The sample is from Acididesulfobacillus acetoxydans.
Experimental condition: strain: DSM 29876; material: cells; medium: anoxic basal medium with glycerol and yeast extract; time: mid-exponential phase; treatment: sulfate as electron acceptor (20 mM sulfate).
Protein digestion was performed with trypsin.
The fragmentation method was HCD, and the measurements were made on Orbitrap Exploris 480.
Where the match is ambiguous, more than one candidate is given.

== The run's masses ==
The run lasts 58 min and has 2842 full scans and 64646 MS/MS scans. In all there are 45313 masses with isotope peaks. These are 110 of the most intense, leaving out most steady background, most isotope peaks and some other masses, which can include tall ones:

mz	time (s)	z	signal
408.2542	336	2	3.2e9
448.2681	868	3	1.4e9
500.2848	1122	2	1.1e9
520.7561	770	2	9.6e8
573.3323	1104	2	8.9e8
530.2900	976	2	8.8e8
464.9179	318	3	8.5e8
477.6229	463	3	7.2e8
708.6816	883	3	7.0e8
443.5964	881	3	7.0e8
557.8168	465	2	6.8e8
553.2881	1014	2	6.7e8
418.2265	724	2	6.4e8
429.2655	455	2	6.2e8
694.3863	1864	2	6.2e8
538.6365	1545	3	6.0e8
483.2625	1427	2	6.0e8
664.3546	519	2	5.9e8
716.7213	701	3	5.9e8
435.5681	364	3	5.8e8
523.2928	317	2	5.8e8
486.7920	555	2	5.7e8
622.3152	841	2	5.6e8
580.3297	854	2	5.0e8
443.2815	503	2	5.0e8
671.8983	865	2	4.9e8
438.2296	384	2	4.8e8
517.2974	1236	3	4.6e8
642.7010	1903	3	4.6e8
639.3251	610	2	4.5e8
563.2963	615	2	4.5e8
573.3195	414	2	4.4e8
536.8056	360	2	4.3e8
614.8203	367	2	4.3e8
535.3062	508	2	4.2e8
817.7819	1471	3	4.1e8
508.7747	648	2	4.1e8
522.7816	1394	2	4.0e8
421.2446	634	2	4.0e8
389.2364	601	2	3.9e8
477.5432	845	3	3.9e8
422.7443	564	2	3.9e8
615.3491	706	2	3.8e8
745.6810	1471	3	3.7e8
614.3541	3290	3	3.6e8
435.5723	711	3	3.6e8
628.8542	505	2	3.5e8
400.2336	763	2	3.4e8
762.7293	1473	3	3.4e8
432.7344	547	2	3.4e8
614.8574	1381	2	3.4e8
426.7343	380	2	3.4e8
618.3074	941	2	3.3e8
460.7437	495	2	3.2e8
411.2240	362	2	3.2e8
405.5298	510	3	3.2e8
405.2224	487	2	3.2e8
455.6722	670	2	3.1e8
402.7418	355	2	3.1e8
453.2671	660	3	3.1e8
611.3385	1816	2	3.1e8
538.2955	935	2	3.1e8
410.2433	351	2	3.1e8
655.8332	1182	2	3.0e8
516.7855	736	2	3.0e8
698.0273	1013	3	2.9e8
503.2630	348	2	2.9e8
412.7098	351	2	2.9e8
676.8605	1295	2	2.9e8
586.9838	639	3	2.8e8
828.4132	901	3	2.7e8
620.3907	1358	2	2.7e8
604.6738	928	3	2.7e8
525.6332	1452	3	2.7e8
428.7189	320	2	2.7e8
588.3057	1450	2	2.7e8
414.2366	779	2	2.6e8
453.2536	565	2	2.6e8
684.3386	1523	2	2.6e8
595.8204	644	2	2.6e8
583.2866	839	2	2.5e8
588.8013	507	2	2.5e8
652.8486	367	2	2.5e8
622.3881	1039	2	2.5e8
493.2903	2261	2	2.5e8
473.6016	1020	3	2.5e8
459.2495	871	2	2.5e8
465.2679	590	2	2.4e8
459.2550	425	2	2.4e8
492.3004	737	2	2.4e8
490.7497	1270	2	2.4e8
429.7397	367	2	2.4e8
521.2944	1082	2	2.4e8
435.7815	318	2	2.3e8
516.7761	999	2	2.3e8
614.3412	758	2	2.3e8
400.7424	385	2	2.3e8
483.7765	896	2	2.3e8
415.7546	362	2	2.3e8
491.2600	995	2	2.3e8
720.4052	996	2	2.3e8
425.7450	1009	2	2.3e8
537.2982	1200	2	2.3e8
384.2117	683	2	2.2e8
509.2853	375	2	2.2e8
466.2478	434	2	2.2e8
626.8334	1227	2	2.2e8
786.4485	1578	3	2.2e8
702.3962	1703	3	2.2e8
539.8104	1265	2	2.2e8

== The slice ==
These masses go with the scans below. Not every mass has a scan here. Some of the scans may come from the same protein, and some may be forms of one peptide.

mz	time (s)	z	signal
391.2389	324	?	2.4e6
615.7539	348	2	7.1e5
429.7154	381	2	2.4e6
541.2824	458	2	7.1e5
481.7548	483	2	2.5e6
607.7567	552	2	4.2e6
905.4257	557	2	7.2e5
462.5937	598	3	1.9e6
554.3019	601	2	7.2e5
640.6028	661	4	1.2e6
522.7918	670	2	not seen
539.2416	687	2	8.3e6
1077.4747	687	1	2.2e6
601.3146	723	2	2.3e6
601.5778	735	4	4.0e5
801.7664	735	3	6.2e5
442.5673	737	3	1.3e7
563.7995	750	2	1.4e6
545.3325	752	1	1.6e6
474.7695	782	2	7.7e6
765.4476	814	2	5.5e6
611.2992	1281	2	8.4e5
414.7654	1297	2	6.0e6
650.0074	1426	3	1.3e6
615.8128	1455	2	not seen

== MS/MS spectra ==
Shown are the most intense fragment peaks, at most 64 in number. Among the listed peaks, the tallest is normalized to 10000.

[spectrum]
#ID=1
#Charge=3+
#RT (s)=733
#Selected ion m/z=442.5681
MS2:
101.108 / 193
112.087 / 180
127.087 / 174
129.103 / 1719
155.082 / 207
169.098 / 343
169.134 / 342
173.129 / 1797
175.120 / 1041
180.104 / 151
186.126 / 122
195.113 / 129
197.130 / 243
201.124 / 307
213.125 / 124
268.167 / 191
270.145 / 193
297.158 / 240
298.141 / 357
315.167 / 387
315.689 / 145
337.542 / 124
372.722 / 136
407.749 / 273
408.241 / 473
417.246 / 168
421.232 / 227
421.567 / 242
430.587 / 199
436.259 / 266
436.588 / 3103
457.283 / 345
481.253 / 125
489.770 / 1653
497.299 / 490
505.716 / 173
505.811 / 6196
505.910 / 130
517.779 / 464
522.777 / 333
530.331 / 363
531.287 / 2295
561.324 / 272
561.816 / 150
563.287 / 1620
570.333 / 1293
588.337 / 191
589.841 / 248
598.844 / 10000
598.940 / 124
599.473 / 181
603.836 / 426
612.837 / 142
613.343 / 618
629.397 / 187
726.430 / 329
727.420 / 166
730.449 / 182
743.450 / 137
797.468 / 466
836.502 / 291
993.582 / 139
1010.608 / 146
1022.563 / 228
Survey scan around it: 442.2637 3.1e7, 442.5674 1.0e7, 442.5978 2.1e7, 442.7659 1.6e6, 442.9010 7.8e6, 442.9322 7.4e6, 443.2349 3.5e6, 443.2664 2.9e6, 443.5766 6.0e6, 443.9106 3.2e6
Assignments: 175.120 y1; 372.722 y5^2+; 408.241 y6^2+; 489.770 y7^2+; 563.287 y8^2+; 201.124 b2; 481.253 y7-NH3^2+; 531.287 y8-CH4SO^2+; 173.129 a2; 421.232 parent-CH4SO^3+; 112.087 immonium R-NH3; 421.567 parent-CH4SO^3+ 13C
Candidates, best first: {"SLM[Oxidation]YAYIHRR": "99%"}
From: Large ribosomal subunit protein bL20 (rplT, A0A8S0W1U9)

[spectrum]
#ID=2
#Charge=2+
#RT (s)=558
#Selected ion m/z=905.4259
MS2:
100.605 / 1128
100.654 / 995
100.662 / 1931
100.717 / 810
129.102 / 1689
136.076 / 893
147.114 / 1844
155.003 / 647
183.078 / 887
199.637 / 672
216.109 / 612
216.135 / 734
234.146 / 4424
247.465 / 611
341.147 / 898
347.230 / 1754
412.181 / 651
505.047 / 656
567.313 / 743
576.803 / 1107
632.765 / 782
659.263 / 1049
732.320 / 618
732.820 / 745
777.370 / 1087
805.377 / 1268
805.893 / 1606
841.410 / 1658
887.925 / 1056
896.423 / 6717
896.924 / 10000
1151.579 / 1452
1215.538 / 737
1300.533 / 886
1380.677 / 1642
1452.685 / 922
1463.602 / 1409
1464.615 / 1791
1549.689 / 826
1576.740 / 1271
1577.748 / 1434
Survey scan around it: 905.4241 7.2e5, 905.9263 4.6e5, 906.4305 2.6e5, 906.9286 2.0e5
Assignments: 147.114 y1; 234.146 y2; 347.230 y3; 567.313 y5; 1151.579 y12; 1380.677 y15; 805.377 y18^2+; 659.263 b8; 1300.533 b16; 1463.602 b17; 732.320 b17^2+; 129.102 y1-H2O; 216.135 y2-H2O; 183.078 b2-H2O; 341.147 b4-H2O; 412.181 b5-H2O; 896.423 parent-H2O^2+; 896.924 parent-NH3^2+; 136.076 immonium Y; 732.820 b17^2+ 13C; 1464.615 b17 13C
Candidates, best first: {"EAGTAGGDGERGGGAGYLSK": "90%"}
From: Arginine utilization regulatory protein RocR (DEACI_0843, A0A8S0WWD0)

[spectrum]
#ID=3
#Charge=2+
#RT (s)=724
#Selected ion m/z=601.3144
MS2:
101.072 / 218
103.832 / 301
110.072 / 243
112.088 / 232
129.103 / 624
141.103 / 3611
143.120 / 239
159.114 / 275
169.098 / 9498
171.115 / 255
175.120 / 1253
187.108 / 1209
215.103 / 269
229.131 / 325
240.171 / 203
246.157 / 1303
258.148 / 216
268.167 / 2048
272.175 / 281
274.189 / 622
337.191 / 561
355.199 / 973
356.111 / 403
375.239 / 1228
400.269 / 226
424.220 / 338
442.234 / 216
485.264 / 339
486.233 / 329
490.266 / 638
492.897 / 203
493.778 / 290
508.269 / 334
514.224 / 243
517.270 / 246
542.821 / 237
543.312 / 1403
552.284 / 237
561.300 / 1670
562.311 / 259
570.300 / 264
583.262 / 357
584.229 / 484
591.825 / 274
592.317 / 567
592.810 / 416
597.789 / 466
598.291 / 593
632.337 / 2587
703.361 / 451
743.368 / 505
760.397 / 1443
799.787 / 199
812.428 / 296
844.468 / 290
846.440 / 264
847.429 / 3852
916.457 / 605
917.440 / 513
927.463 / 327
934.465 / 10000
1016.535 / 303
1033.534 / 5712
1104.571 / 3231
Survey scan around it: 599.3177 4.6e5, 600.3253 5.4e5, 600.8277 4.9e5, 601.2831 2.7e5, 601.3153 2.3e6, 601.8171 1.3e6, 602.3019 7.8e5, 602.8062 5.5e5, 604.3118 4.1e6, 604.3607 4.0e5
Assignments: 175.120 y1; 375.239 y3; 490.266 y4; 561.300 y5; 632.337 y6; 760.397 y7; 847.429 y8; 424.220 y8^2+; 934.465 y9; 1033.534 y10; 517.270 y10^2+; 1104.571 y11; 169.098 b2; 268.167 b3; 355.199 b4; 442.234 b5; 743.368 y7-NH3; 916.457 y9-H2O; 917.440 y9-NH3; 508.269 y10-H2O^2+; 337.191 b4-H2O; 552.284 b6-H2O; 141.103 a2; 240.171 a3; 592.317 parent-H2O^2+; 143.120 internal AV-CO; 159.114 internal VS-CO; 171.115 internal AV; 187.108 internal VS; 258.148 internal AVS; 101.072 immonium Q; 112.088 immonium R-NH3
Candidates, best first: {"PAVSSQAADSLR": "99%"}
From: serine-type D-Ala-D-Ala carboxypeptidase (DEACI_0967, A0A8S0X6H8)

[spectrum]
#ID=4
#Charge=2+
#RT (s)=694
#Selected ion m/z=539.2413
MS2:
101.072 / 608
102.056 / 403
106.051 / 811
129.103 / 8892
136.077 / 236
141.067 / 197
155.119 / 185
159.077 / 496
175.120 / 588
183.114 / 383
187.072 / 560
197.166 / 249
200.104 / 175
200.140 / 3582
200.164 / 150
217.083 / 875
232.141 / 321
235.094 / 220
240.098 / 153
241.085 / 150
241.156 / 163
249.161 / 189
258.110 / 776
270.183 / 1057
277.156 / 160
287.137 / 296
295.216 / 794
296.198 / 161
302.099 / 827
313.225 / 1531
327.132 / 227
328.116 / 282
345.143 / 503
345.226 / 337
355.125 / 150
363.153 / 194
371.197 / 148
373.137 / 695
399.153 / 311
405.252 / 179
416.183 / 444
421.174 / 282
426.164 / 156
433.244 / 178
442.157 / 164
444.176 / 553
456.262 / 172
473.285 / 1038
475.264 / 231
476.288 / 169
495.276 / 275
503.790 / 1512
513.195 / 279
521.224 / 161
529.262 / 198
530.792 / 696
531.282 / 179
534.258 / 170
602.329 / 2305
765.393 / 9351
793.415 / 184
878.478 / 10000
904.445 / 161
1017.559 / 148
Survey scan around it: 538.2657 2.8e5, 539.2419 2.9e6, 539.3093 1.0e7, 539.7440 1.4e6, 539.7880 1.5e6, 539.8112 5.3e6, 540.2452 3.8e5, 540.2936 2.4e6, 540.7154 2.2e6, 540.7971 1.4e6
Assignments: 106.051 y1; 235.094 y2; 363.153 y3; 521.224 y5; 187.072 b2; 302.099 b3; 373.137 b4; 444.176 b5; 217.083 y2-H2O; 345.143 y3-H2O; 416.183 y4-H2O; 355.125 b4-H2O; 426.164 b5-H2O; 159.077 a2; 101.072 immonium Q; 102.056 immonium E
Candidates, best first: {"ADDAALSAQES": "90%"}
From: DUF5320 domain-containing protein (DEACI_1465, A0A8S0WNX9)
Apparently also in the isolation window: AKIYEQIGR (2+, m/z 539.31): 175.120 y1; 200.140 b2; 232.141 y2; 313.225 b3; 345.226 y3; 473.285 y4; 476.288 b4; 602.329 y5; 765.393 y6; 878.478 y7

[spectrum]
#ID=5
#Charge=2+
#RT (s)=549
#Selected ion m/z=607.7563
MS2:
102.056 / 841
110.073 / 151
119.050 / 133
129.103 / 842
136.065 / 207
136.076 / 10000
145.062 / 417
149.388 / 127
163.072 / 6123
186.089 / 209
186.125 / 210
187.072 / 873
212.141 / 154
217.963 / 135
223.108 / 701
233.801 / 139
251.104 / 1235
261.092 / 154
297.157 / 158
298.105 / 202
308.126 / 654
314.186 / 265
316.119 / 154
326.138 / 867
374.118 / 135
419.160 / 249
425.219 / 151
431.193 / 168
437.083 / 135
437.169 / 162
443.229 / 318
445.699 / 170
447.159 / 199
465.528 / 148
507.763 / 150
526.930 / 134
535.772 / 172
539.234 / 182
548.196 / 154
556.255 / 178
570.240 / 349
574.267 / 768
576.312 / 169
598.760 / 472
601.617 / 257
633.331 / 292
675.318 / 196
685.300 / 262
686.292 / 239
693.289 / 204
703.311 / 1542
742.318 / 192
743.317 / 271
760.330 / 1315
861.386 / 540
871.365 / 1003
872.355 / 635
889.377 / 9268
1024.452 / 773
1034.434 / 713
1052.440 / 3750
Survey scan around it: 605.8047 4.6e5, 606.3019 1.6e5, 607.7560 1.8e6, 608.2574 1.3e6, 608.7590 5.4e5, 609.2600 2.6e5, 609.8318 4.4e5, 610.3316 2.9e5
Assignments: 163.072 y2; 326.138 y3; 186.125 b2; 314.186 b3; 443.229 b4; 574.267 b5; 703.311 b6; 760.330 b7; 889.377 b8; 1052.440 b9; 570.240 b10^2+; 145.062 y2-H2O; 308.126 y3-H2O; 437.169 y4-H2O; 297.157 b3-NH3; 425.219 b4-H2O; 556.255 b5-H2O; 685.300 b6-H2O; 686.292 b6-NH3; 742.318 b7-H2O; 871.365 b8-H2O; 872.355 b8-NH3; 1034.434 b9-H2O; 675.318 a6; 861.386 a8; 1024.452 a9; 186.089 internal GQ; 187.072 internal EG; 223.108 internal YS-CO; 251.104 internal YS; 261.092 internal EM; 447.159 internal EMEG; 102.056 immonium E; 136.076 immonium Y
Candidates, best first: {"KGQEMEGEYSG": "99%"}
From: Pyrroline-5-carboxylate reductase (proC, A0A8S0X5I1)

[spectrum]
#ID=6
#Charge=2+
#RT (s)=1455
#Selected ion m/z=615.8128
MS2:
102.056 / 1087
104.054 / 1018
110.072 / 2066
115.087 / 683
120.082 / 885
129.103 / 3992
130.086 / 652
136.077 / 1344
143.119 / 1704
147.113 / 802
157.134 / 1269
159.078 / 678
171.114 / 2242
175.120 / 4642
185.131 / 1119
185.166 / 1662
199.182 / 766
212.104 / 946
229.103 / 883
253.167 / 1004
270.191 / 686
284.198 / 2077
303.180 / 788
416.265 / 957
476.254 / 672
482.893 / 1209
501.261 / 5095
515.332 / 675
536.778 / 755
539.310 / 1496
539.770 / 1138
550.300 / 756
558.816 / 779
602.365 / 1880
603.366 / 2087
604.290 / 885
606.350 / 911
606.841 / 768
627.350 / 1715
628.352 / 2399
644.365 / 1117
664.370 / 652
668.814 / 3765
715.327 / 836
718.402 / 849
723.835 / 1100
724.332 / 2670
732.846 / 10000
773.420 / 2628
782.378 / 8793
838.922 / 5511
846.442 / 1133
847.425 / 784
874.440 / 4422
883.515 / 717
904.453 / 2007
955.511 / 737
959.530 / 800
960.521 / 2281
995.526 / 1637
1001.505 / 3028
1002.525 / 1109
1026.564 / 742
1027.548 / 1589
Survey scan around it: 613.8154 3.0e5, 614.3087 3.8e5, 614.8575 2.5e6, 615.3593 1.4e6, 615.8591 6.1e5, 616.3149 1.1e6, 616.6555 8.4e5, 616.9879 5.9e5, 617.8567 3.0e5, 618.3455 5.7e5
Assignments: 175.120 y1; 303.180 y3; 416.265 y4; 515.332 y5; 644.365 y6; 773.420 y7; 904.453 y8; 1001.505 y9; 501.261 y9^2+; 536.778 y10^2+; 159.078 b2; 627.350 y6-NH3; 212.104 b3-H2O; 284.198 internal VLA; 102.056 immonium E; 104.054 immonium M
Candidates, best first: {"ASAPMEEVLAGR": "99%"}
From: Fumarate reductase/succinate dehydrogenase flavoprotein domain protein (DEACI_3800, A0A8S0Y4W5)

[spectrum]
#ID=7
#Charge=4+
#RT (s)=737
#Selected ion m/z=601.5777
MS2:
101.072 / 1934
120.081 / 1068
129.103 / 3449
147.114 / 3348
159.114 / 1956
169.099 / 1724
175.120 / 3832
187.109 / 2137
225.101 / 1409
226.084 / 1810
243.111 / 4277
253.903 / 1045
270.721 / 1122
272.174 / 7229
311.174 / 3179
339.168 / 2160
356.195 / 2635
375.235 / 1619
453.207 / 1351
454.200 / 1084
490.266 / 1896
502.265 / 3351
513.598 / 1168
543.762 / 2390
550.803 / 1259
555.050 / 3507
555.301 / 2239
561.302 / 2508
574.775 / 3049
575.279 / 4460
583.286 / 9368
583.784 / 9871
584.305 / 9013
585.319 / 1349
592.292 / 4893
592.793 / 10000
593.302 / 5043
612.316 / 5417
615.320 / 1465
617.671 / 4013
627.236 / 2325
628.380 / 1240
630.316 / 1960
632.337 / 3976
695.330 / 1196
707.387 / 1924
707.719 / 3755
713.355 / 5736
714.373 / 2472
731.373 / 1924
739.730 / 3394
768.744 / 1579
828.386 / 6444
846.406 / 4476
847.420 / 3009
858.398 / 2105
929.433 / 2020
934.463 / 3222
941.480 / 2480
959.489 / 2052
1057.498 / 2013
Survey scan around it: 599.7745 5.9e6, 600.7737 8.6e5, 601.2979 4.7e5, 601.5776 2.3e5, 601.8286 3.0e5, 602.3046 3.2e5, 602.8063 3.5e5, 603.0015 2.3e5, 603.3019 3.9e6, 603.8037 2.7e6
Compared with scan 3, the neutral mass is about 1201.67 Da heavier. Shared peaks include that scan's y1, y3, y4, y5, y6, y8 and y9.
Assignments: 175.120 y1; 375.235 y3; 490.266 y4; 561.302 y5; 632.337 y6; 847.420 y8; 934.463 y9; 707.387 y21^3+; 739.730 y22^3+; 555.050 y22^4+; 768.744 y23^3+; 187.109 b2; 615.320 y6-NH3; 592.793 y12-NH3^2+; 169.099 b2-H2O; 159.114 a2; 101.072 immonium Q; 555.301 y22^4+ 13C; 707.719 y21^3+ 13C
Candidates, best first: {"VSPPQRPGASPKPAVSSQAADSLR": "90%"}
From: serine-type D-Ala-D-Ala carboxypeptidase (DEACI_0967, A0A8S0X6H8)

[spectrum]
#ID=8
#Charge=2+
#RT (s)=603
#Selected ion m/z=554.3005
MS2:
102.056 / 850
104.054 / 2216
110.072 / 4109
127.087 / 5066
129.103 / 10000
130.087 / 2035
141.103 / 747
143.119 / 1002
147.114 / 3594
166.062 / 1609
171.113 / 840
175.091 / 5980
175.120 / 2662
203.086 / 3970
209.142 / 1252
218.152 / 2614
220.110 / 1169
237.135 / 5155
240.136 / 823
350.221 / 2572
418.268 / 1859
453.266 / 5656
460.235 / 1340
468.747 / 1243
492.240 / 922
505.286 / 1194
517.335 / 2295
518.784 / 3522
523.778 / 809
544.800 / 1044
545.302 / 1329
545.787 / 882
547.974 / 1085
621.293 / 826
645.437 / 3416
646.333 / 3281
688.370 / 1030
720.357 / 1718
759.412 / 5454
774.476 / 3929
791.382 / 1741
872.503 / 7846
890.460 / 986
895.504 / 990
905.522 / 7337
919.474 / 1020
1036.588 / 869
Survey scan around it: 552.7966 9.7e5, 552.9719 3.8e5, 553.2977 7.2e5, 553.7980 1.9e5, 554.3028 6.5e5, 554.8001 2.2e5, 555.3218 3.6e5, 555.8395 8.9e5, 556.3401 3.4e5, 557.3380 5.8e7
Assignments: 147.114 y1; 218.152 y2; 418.268 y4; 517.335 y5; 645.437 y6; 774.476 y7; 905.522 y8; 453.266 y8^2+; 518.784 y9^2+; 203.086 b2; 791.382 b7; 890.460 b8; 129.103 y1-H2O; 130.087 y1-NH3; 175.091 a2; 545.302 parent-H2O^2+; 545.787 parent-NH3^2+; 143.119 internal VA-CO; 171.113 internal VA; 102.056 immonium E; 104.054 immonium M
Candidates, best first: {"AMMEKVTVAK": "99%"}
From: UDP-glucose 4-epimerase (DEACI_2085, A0A8S0VYL3)

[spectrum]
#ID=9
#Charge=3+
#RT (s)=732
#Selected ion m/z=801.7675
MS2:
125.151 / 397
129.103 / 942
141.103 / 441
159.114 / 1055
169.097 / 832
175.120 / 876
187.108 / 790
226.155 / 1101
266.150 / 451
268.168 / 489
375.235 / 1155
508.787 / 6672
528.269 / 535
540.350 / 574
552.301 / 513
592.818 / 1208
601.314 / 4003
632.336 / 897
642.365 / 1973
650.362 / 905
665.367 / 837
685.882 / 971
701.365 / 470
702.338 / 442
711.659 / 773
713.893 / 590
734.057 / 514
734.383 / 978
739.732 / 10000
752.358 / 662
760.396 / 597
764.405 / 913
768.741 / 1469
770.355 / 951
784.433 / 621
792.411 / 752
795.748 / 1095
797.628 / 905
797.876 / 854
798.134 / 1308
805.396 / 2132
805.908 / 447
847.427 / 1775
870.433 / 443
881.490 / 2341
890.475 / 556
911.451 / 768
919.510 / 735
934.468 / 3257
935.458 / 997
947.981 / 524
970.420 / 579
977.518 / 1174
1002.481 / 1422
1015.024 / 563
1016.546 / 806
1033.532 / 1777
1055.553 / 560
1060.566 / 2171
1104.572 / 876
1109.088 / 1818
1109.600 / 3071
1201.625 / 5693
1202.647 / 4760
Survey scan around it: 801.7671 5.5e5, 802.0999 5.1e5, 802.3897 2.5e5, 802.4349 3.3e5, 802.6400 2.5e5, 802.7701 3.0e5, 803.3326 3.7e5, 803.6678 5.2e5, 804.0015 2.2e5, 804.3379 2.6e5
The same neutral mass as scan 7, in a different charge state and at about the same time. Recurring here: scan 7's b2, y1, y3, y6, y8, y9, y22^3+ and y23^3+.
Assignments: 175.120 y1; 375.235 y3; 632.336 y6; 760.396 y7; 847.427 y8; 934.468 y9; 1033.532 y10; 1104.572 y11; 1201.625 y12; 601.314 y12^2+; 713.893 y14^2+; 1060.566 y21^2+; 1109.088 y22^2+; 739.732 y22^3+; 768.741 y23^3+; 187.108 b2; 665.367 b6; 890.475 b9; 977.518 b10; 1202.647 b12; 650.362 b13^2+; 685.882 b14^2+; 1015.024 b21^2+; 169.097 b2-H2O; 266.150 b3-H2O; 159.114 a2; 795.748 parent-H2O^3+; 226.155 internal PK; 268.168 internal PAV
Candidates, best first: {"VSPPQRPGASPKPAVSSQAADSLR": "99%"}
From: serine-type D-Ala-D-Ala carboxypeptidase (DEACI_0967, A0A8S0X6H8)

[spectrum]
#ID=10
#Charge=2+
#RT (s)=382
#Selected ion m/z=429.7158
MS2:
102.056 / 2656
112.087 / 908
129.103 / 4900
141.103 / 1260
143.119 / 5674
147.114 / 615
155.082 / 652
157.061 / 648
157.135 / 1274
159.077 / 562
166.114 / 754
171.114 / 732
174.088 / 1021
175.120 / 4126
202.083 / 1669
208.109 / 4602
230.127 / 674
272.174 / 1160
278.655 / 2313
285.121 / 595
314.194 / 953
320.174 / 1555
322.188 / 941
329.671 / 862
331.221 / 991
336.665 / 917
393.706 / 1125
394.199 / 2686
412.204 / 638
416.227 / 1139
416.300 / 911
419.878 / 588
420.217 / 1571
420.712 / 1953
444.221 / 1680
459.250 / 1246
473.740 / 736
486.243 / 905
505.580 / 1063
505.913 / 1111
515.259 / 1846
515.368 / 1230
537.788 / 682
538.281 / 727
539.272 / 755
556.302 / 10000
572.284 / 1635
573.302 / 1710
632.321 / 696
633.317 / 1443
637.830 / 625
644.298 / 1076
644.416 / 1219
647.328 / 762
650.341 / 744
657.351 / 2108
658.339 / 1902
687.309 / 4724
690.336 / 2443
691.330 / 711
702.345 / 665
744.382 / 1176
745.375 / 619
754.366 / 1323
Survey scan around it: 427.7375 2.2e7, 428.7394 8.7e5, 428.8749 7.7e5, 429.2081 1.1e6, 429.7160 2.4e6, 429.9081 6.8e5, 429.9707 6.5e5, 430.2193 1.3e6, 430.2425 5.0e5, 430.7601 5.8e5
Assignments: 175.120 y1; 322.188 y2; 459.250 y3; 556.302 y4; 278.655 y4^2+; 657.351 y5; 744.382 y6; 202.083 b2; 539.272 y4-NH3; 320.174 y5-H2O^2+; 285.121 b3-H2O; 174.088 a2; 420.712 parent-H2O^2+; 112.087 immonium R-NH3
Candidates, best first: {"NSTPHFR": "99%"}
From: ATP phosphoribosyltransferase regulatory subunit (hisZ, A0A8S0VXX7)
Apparently also in the isolation window: RGTEAEEVIRK (3+, m/z 429.91): 147.114 y1; 416.300 y3; 444.221 b4; 515.259 b5; 515.368 y4; 644.416 y5

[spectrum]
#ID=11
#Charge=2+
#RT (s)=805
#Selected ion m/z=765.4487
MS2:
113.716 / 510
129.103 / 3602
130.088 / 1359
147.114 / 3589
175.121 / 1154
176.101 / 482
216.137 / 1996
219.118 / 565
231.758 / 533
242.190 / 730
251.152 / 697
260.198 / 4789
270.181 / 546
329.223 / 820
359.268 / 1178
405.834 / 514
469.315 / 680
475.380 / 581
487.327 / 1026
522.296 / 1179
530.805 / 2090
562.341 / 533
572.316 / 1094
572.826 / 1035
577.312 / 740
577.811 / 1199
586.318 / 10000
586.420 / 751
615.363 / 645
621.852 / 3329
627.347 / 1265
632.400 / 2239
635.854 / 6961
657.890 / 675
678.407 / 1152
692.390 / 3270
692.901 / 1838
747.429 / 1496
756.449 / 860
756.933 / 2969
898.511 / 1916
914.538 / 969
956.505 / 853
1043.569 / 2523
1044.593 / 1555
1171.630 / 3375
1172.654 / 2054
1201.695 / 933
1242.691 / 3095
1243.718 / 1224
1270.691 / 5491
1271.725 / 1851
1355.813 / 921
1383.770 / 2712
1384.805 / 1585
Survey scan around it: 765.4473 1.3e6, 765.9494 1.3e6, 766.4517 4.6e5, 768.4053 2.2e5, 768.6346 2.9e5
Assignments: 147.114 y1; 260.198 y2; 359.268 y3; 487.327 y4; 898.511 y8; 1201.695 y10; 657.890 y11^2+; 216.137 b2; 329.223 b3; 632.400 b5; 914.538 b8; 1043.569 b9; 522.296 b9^2+; 1171.630 b10; 586.318 b10^2+; 1270.691 b11; 635.854 b11^2+; 1383.770 b12; 692.390 b12^2+; 129.103 y1-H2O; 130.088 y1-NH3; 242.190 y2-H2O; 469.315 y4-H2O; 615.363 b5-NH3; 577.312 b10-H2O^2+; 577.811 b10-NH3^2+; 627.347 b11-NH3^2+; 756.449 parent-H2O^2+; 756.933 parent-NH3^2+
Candidates, best first: {"SKLFRPANEQVLK": "99%"}
From: Large ribosomal subunit protein bL20 (rplT, A0A8S0W1U9)

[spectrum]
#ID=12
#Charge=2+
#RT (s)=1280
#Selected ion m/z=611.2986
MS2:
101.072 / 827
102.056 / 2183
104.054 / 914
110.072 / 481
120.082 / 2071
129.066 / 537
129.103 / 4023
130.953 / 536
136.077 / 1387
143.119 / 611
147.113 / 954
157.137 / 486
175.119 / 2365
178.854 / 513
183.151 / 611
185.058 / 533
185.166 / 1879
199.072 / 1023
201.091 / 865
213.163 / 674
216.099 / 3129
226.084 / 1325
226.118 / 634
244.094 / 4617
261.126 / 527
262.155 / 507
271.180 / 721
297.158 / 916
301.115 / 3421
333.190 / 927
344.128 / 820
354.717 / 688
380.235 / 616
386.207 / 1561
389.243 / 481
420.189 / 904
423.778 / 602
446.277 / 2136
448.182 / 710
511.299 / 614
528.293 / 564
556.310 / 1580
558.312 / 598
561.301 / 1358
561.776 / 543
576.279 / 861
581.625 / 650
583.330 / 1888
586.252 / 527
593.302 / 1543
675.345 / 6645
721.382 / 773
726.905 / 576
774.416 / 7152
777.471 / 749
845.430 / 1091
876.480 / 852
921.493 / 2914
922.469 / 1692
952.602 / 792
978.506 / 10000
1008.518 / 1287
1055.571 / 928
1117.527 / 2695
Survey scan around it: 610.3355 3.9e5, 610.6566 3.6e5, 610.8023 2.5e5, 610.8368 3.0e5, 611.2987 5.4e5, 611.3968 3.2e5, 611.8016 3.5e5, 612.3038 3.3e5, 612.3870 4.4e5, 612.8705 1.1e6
Assignments: 175.119 y1; 262.155 y2; 333.190 y3; 446.277 y4; 561.301 y5; 675.345 y6; 774.416 y7; 921.493 y8; 978.506 y9; 244.094 b2; 301.115 b3; 448.182 b4; 226.084 b2-H2O; 216.099 a2; 420.189 a4; 102.056 immonium E; 120.082 immonium F
Candidates, best first: {"NEGFVNDLASR": "99%"}
From: 4Fe-4S ferredoxin-type, iron-sulphur binding domain protein (DEACI_0470, A0A8S0WVT0)

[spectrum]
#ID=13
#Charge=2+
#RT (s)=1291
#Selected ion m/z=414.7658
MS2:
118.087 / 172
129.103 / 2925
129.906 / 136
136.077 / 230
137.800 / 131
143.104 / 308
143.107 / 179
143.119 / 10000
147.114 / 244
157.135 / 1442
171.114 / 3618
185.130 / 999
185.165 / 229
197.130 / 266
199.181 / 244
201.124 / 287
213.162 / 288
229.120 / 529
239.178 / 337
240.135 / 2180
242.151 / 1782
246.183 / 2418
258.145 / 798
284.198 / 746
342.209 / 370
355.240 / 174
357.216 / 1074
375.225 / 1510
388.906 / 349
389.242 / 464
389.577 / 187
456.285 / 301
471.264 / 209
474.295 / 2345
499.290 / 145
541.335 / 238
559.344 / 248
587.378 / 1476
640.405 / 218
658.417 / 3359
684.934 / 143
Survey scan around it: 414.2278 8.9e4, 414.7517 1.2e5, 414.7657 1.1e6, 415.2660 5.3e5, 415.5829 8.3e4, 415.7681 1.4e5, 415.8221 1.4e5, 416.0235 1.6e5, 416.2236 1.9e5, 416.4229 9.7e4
Assignments: 118.087 y1; 246.183 y2; 375.225 y3; 474.295 y4; 587.378 y5; 658.417 y6; 171.114 b2; 242.151 b3; 355.240 b4; 357.216 y3-H2O; 456.285 y4-H2O; 640.405 y6-H2O; 143.119 a2; 157.135 internal IA-CO; 185.130 internal IA; 185.165 internal LV-CO; 201.124 internal VE-CO; 213.162 internal LV; 229.120 internal VE; 240.135 internal EK-H2O; 258.145 internal EK; 284.198 internal ALV
Candidates, best first: {"GIALVEKV": "99%"}
From: ATP phosphoribosyltransferase regulatory subunit (hisZ, A0A8S0VXX7)

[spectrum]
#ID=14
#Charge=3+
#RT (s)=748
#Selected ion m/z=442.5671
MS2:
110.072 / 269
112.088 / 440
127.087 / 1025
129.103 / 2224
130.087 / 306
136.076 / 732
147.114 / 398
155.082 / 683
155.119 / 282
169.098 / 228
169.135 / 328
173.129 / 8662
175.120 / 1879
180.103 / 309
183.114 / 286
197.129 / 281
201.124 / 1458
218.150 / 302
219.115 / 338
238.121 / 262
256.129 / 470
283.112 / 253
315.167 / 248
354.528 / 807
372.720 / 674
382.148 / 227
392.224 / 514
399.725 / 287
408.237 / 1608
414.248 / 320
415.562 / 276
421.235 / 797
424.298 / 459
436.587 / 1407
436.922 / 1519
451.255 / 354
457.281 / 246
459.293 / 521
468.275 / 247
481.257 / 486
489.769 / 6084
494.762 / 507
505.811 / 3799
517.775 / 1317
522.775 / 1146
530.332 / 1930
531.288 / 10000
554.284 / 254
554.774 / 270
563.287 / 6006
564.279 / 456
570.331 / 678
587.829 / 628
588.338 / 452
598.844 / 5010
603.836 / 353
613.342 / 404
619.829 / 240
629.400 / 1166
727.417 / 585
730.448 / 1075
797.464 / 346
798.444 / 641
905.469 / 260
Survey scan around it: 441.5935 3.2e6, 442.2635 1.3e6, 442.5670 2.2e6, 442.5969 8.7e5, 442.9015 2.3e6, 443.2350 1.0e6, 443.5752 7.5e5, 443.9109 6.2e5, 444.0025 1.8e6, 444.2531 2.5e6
The same precursor as scan 1 and at about the same time. Recurring here: that scan's b2, y1, y5^2+, y6^2+, y7^2+ and y8^2+.
Assignments: 175.120 y1; 372.720 y5^2+; 408.237 y6^2+; 489.769 y7^2+; 563.287 y8^2+; 619.829 y9^2+; 201.124 b2; 451.255 y3-NH3; 798.444 y6-NH3; 399.725 y6-NH3^2+; 481.257 y7-NH3^2+; 531.288 y8-CH4SO^2+; 554.774 y8-NH3^2+; 587.829 y9-CH4SO^2+; 183.114 b2-H2O; 173.129 a2; 421.235 parent-CH4SO^3+; 382.148 internal M[Oxidation]YA; 110.072 immonium H; 112.088 immonium R-NH3; 136.076 immonium Y
Candidates, best first: {"SLM[Oxidation]YAYIHRR": "99%"}
From: Large ribosomal subunit protein bL20 (rplT, A0A8S0W1U9)

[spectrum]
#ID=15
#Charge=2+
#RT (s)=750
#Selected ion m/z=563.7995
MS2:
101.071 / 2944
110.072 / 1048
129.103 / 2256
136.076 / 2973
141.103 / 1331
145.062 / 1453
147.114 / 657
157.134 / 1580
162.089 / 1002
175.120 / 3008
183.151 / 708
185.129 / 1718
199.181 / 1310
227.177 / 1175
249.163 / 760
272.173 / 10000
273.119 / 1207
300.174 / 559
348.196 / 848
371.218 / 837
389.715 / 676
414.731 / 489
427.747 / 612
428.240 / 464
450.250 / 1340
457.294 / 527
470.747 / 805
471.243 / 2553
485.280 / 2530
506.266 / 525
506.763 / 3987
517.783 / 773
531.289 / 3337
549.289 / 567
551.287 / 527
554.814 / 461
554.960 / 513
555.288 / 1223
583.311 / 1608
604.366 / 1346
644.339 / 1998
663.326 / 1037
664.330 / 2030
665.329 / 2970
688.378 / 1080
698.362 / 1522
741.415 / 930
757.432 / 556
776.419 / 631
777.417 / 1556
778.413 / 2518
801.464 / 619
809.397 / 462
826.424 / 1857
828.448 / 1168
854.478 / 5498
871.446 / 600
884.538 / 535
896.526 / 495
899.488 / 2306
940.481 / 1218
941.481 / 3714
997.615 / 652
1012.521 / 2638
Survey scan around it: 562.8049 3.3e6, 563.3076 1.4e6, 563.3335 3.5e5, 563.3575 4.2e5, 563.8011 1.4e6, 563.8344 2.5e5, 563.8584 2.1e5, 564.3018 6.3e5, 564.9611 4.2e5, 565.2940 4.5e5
Assignments: 175.120 y1; 272.173 y2; 644.339 y6; 757.432 y7; 854.478 y8; 427.747 y8^2+; 145.062 b2; 273.119 b3; 555.288 parent-NH3^2+; 583.311 internal PLGVTD; 101.071 immonium Q
Candidates, best first: {"SGQPLGVTDPR": "99%"}
From: UDP-glucose 4-epimerase (DEACI_2085, A0A8S0VYL3)

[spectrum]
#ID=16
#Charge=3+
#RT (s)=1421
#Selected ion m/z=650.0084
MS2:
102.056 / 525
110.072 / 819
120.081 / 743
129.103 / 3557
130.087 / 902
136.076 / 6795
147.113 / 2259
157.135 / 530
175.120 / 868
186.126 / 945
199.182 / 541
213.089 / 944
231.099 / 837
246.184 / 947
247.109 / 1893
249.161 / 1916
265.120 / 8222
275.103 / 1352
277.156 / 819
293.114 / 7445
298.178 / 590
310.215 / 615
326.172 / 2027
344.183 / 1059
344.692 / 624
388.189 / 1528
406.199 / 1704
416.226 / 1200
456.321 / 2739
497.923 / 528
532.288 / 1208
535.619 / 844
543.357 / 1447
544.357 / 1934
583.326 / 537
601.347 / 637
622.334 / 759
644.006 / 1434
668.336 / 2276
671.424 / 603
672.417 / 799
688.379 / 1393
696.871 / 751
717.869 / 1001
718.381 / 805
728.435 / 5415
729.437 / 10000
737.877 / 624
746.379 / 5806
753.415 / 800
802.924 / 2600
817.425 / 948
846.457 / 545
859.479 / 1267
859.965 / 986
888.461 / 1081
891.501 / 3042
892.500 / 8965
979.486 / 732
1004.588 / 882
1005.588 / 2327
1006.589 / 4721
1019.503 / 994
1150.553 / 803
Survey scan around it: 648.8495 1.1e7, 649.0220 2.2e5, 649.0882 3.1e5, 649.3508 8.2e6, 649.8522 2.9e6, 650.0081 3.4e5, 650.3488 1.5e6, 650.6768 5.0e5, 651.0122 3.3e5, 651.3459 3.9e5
Assignments: 175.120 y1; 416.226 y4; 601.347 y6; 688.379 y7; 344.692 y7^2+; 817.425 y8; 888.461 y9; 1019.503 y10; 1150.553 y11; 668.336 y13^2+; 717.869 y14^2+; 746.379 y15^2+; 802.924 y16^2+; 535.619 y16^3+; 231.099 b2; 344.183 b3; 213.089 b2-H2O; 326.172 b3-H2O; 102.056 a1; 644.006 parent-H2O^3+
Candidates, best first: {"ETLIGVGKMMAESGKSPGR": "99%"}
From: Pyrroline-5-carboxylate reductase (proC, A0A8S0X5I1)
Apparently also in the isolation window: EYLYGQSPLVK (2+, m/z 648.85): 147.113 y1; 246.184 y2; 293.114 b2; 406.199 b3; 456.321 y4; 543.357 y5; 728.435 y7; 891.501 y8; 1004.588 y9

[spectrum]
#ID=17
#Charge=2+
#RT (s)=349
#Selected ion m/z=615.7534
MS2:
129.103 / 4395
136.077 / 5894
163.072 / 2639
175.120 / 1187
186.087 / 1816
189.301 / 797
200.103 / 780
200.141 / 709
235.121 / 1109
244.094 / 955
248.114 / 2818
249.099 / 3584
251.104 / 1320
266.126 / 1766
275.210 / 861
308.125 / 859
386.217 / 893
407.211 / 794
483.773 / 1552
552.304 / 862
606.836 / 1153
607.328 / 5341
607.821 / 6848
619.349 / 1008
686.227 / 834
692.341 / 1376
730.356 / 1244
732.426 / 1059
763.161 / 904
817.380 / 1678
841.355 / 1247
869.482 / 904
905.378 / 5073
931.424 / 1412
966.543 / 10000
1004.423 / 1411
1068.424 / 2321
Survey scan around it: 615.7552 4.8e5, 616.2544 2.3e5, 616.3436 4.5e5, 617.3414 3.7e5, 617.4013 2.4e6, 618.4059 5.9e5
Against scan 5, this peptide measures about 15.99 Da heavier. Recurring here: scan 5's y2. Moved by the same mass: that scan's b8 to 905.378, b9 to 1068.424.
Assignments: 163.072 y2; 905.378 b8; 1068.424 b9; 308.125 y3-H2O; 136.077 immonium Y
Candidates, best first: {"KGQEM[Oxidation]EGEYSG": "60%"}
From: Pyrroline-5-carboxylate reductase (proC, A0A8S0X5I1), if the peptide is right

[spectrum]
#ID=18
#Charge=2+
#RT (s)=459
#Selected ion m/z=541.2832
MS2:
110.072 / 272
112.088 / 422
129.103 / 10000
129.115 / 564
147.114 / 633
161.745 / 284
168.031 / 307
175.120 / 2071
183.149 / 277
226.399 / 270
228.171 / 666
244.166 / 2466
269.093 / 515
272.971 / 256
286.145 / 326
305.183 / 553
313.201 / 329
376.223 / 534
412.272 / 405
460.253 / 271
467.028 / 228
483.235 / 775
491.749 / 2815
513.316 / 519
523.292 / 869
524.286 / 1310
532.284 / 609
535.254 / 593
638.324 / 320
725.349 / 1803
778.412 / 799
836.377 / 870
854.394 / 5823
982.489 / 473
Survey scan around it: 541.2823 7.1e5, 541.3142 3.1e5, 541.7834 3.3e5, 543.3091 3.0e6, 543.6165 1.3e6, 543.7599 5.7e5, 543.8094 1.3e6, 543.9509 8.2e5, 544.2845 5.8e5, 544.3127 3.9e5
Assignments: 147.114 y1; 305.183 y3; 376.223 y4; 523.292 y5; 638.324 y6; 725.349 y7; 854.394 y8; 982.489 y9; 491.749 y9^2+; 228.171 b2; 129.103 y1-H2O; 836.377 y8-H2O; 483.235 y9-NH3^2+; 532.284 parent-H2O^2+
Candidates, best first: {"VKESDFAGTK": "99%"}
From: Arginine utilization regulatory protein RocR (DEACI_0843, A0A8S0WWD0)

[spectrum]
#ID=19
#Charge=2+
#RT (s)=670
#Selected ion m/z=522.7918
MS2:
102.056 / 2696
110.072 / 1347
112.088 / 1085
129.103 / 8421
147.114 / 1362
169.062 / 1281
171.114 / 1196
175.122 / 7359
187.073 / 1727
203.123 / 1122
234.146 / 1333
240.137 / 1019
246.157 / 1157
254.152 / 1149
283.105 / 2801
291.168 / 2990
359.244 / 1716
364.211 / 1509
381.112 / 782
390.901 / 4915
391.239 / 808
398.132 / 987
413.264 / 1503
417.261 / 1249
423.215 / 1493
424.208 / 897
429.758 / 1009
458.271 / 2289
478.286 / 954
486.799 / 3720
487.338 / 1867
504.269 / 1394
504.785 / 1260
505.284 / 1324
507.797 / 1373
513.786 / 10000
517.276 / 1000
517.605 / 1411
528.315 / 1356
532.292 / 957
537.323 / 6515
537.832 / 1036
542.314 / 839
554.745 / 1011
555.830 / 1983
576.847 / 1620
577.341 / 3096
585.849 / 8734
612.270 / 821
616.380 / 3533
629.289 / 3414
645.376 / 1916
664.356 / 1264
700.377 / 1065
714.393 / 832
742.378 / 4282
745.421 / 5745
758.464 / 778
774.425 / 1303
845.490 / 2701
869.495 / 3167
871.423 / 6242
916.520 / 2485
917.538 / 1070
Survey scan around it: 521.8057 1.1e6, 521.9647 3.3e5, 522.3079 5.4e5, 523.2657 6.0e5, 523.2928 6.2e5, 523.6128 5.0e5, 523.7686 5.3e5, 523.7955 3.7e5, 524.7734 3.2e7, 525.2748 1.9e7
Assignments: 175.122 y1; 246.157 y2; 359.244 y3; 487.338 y4; 616.380 y5; 745.421 y6; 429.758 y7^2+; 458.271 y8^2+; 187.073 b2; 364.211 y6-H2O^2+; 169.062 b2-H2O; 102.056 a1; 513.786 parent-H2O^2+; 112.088 immonium R-NH3
Candidates, best first: {"EGIEEKLAR": "99%"}
From: ATP phosphoribosyltransferase regulatory subunit (hisZ, A0A8S0VXX7)

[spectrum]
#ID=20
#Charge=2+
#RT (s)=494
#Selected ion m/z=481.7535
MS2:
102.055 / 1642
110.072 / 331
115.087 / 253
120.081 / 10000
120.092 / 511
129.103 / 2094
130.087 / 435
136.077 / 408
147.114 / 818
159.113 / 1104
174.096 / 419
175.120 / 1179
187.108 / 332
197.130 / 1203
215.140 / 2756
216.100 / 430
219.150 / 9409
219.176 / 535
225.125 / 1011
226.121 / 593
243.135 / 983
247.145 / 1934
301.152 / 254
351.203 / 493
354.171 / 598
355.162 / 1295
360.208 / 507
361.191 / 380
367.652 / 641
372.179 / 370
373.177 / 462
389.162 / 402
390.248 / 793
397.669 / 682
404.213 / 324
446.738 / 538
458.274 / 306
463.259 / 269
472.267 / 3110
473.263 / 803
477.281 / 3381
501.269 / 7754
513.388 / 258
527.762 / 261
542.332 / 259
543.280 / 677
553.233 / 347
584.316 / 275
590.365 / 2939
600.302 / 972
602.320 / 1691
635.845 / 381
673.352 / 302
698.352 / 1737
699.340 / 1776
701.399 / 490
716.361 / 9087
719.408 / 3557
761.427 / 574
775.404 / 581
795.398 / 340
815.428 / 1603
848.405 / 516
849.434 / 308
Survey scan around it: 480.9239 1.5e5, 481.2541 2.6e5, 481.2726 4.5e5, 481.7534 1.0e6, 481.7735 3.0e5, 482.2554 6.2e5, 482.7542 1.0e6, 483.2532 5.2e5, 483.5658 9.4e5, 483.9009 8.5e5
Assignments: 147.114 y1; 404.213 y4; 501.269 y5; 602.320 y6; 716.361 y7; 815.428 y8; 247.145 b2; 361.191 b3; 129.103 y1-H2O; 130.087 y1-NH3; 698.352 y7-H2O; 699.340 y7-NH3; 219.150 a2; 216.100 internal NT; 226.121 internal PGA; 355.162 internal PGAE; 102.055 immonium E; 120.081 immonium F
Candidates, best first: {"FVNTPGAEK": "99%"}
From: Lipoprotein localisation LolA/LolB/LppX (DEACI_1622, A0A8S0W7N6)

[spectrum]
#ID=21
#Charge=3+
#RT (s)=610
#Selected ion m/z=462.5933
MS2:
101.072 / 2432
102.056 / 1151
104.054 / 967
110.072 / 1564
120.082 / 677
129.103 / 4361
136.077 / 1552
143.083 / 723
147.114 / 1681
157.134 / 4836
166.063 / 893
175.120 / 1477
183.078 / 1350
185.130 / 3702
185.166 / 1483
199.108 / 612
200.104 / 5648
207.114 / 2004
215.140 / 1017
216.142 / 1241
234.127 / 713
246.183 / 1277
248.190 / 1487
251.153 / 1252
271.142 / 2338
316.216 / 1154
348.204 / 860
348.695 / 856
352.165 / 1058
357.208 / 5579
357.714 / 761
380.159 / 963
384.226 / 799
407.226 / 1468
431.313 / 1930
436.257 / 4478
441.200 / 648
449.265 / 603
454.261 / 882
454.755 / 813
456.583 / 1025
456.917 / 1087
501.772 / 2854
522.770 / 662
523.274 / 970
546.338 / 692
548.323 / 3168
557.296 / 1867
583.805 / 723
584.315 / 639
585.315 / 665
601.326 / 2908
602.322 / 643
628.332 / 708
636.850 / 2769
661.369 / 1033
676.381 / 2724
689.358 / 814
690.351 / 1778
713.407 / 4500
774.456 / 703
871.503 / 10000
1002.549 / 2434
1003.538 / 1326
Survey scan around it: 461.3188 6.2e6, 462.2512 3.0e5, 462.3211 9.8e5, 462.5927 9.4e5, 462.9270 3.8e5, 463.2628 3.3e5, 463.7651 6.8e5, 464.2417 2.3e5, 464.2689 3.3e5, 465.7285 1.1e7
Assignments: 147.114 y1; 431.313 y3; 546.338 y4; 661.369 y5; 774.456 y6; 871.503 y7; 436.257 y7^2+; 1002.549 y8; 501.772 y8^2+; 601.326 y10^2+; 636.850 y11^2+; 185.130 b2; 384.226 b4; 129.103 y1-H2O; 557.296 y9-NH3^2+; 628.332 y11-NH3^2+; 157.134 a2; 456.917 parent-NH3^3+; 143.083 internal AA; 200.104 internal AQ; 271.142 internal AAQ; 441.200 internal PLDD; 101.072 immonium Q; 104.054 immonium M
Candidates, best first: {"LAAQMPLDDKRK": "99%"}
From: Dephospho-CoA kinase (coaE, A0A8S0W443)

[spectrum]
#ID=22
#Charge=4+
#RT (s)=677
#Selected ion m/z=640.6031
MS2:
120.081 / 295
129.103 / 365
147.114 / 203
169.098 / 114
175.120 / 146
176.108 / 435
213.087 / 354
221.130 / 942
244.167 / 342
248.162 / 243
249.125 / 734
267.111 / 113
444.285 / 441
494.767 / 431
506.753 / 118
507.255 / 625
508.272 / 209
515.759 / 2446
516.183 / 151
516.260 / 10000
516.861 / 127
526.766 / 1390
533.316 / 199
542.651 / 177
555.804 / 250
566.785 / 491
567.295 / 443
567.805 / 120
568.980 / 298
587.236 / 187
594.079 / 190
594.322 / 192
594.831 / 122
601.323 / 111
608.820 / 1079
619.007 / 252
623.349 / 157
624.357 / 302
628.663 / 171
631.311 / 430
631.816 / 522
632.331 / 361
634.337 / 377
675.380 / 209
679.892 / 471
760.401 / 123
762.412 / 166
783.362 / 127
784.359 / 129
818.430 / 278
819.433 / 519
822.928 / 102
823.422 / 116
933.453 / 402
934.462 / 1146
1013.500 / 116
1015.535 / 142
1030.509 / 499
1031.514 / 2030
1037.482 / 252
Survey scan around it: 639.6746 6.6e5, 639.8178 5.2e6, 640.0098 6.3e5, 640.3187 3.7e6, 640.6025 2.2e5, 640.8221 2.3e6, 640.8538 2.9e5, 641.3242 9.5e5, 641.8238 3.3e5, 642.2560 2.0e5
Relative to scan 9, this peptide measures about 156.10 Da heavier. Shared peaks include that scan's y1, y7, y9 and y12^2+.
Assignments: 175.120 y1; 760.401 y7; 934.462 y9; 601.323 y12^2+; 679.892 b13^2+; 542.651 b16^3+; 1015.535 y10-H2O; 508.272 y10-H2O^2+; 120.081 b2-NH3^2+
Candidates, best first: {"RVSPPQRPGASPKPAVSSQAADSLR": "60%"}
From: serine-type D-Ala-D-Ala carboxypeptidase (DEACI_0967, A0A8S0X6H8), if the peptide is right

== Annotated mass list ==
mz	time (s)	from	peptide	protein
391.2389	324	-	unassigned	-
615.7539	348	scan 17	KGQEM[Oxidation]EGEYSG (uncertain)	proC, if the peptide is right
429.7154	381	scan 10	NSTPHFR	hisZ
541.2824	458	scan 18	VKESDFAGTK	Arginine utilization regulatory protein RocR (A0A8S0WWD0)
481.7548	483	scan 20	FVNTPGAEK	Lipoprotein localisation LolA/LolB/LppX (A0A8S0W7N6)
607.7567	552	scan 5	KGQEMEGEYSG	proC
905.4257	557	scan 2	EAGTAGGDGERGGGAGYLSK	Arginine utilization regulatory protein RocR (A0A8S0WWD0)
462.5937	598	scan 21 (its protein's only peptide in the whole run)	LAAQMPLDDKRK	coaE (rests on one peptide)
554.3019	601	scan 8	AMMEKVTVAK	UDP-glucose 4-epimerase (A0A8S0VYL3)
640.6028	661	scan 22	RVSPPQRPGASPKPAVSSQAADSLR (uncertain)	serine-type D-Ala-D-Ala carboxypeptidase (A0A8S0X6H8), if the peptide is right
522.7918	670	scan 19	EGIEEKLAR	hisZ
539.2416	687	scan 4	ADDAALSAQES	DUF5320 domain-containing protein (A0A8S0WNX9)
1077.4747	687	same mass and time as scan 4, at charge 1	ADDAALSAQES	DUF5320 domain-containing protein (A0A8S0WNX9)
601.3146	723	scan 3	PAVSSQAADSLR	serine-type D-Ala-D-Ala carboxypeptidase (A0A8S0X6H8)
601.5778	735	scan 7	VSPPQRPGASPKPAVSSQAADSLR	serine-type D-Ala-D-Ala carboxypeptidase (A0A8S0X6H8)
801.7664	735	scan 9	VSPPQRPGASPKPAVSSQAADSLR	serine-type D-Ala-D-Ala carboxypeptidase (A0A8S0X6H8)
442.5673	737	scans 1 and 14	SLM[Oxidation]YAYIHRR	rplT
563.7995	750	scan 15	SGQPLGVTDPR	UDP-glucose 4-epimerase (A0A8S0VYL3)
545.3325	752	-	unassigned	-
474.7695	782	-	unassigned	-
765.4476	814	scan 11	SKLFRPANEQVLK	rplT
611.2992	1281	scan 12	NEGFVNDLASR	4Fe-4S ferredoxin-type, iron-sulphur binding domain protein (A0A8S0WVT0)
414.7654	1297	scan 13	GIALVEKV	hisZ
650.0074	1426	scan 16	ETLIGVGKMMAESGKSPGR	proC
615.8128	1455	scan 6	ASAPMEEVLAGR	Fumarate reductase/succinate dehydrogenase flavoprotein domain protein (A0A8S0Y4W5)

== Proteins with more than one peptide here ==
- Scans 1, 11 and 14: 2 peptides of Large ribosomal subunit protein bL20 (rplT, A0A8S0W1U9). These scans cover residues 29-51 of its 119 residues.
- Scans 2 and 18: 2 peptides of Arginine utilization regulatory protein RocR (DEACI_0843, A0A8S0WWD0). These scans cover residues 418-447 of its 536 residues.
- Scans 3, 7 and 9: 2 peptides of serine-type D-Ala-D-Ala carboxypeptidase (DEACI_0967, A0A8S0X6H8). These scans cover residues 113-136 of its 470 residues. Scan 22 may belong here too.
- Scans 5 and 16: 2 peptides of Pyrroline-5-carboxylate reductase (proC, A0A8S0X5I1). These scans cover residues 227-245 and 283-293 of its 293 residues. Scan 17 may belong here too.
- Scans 8 and 15: 2 peptides of UDP-glucose 4-epimerase (DEACI_2085, A0A8S0VYL3). These scans cover residues 139-148 and 184-194 of its 337 residues.
- Scans 10, 13 and 19: 3 peptides of ATP phosphoribosyltransferase regulatory subunit (hisZ, A0A8S0VXX7). These scans cover residues 112-118, 180-188 and 375-382 of its 382 residues.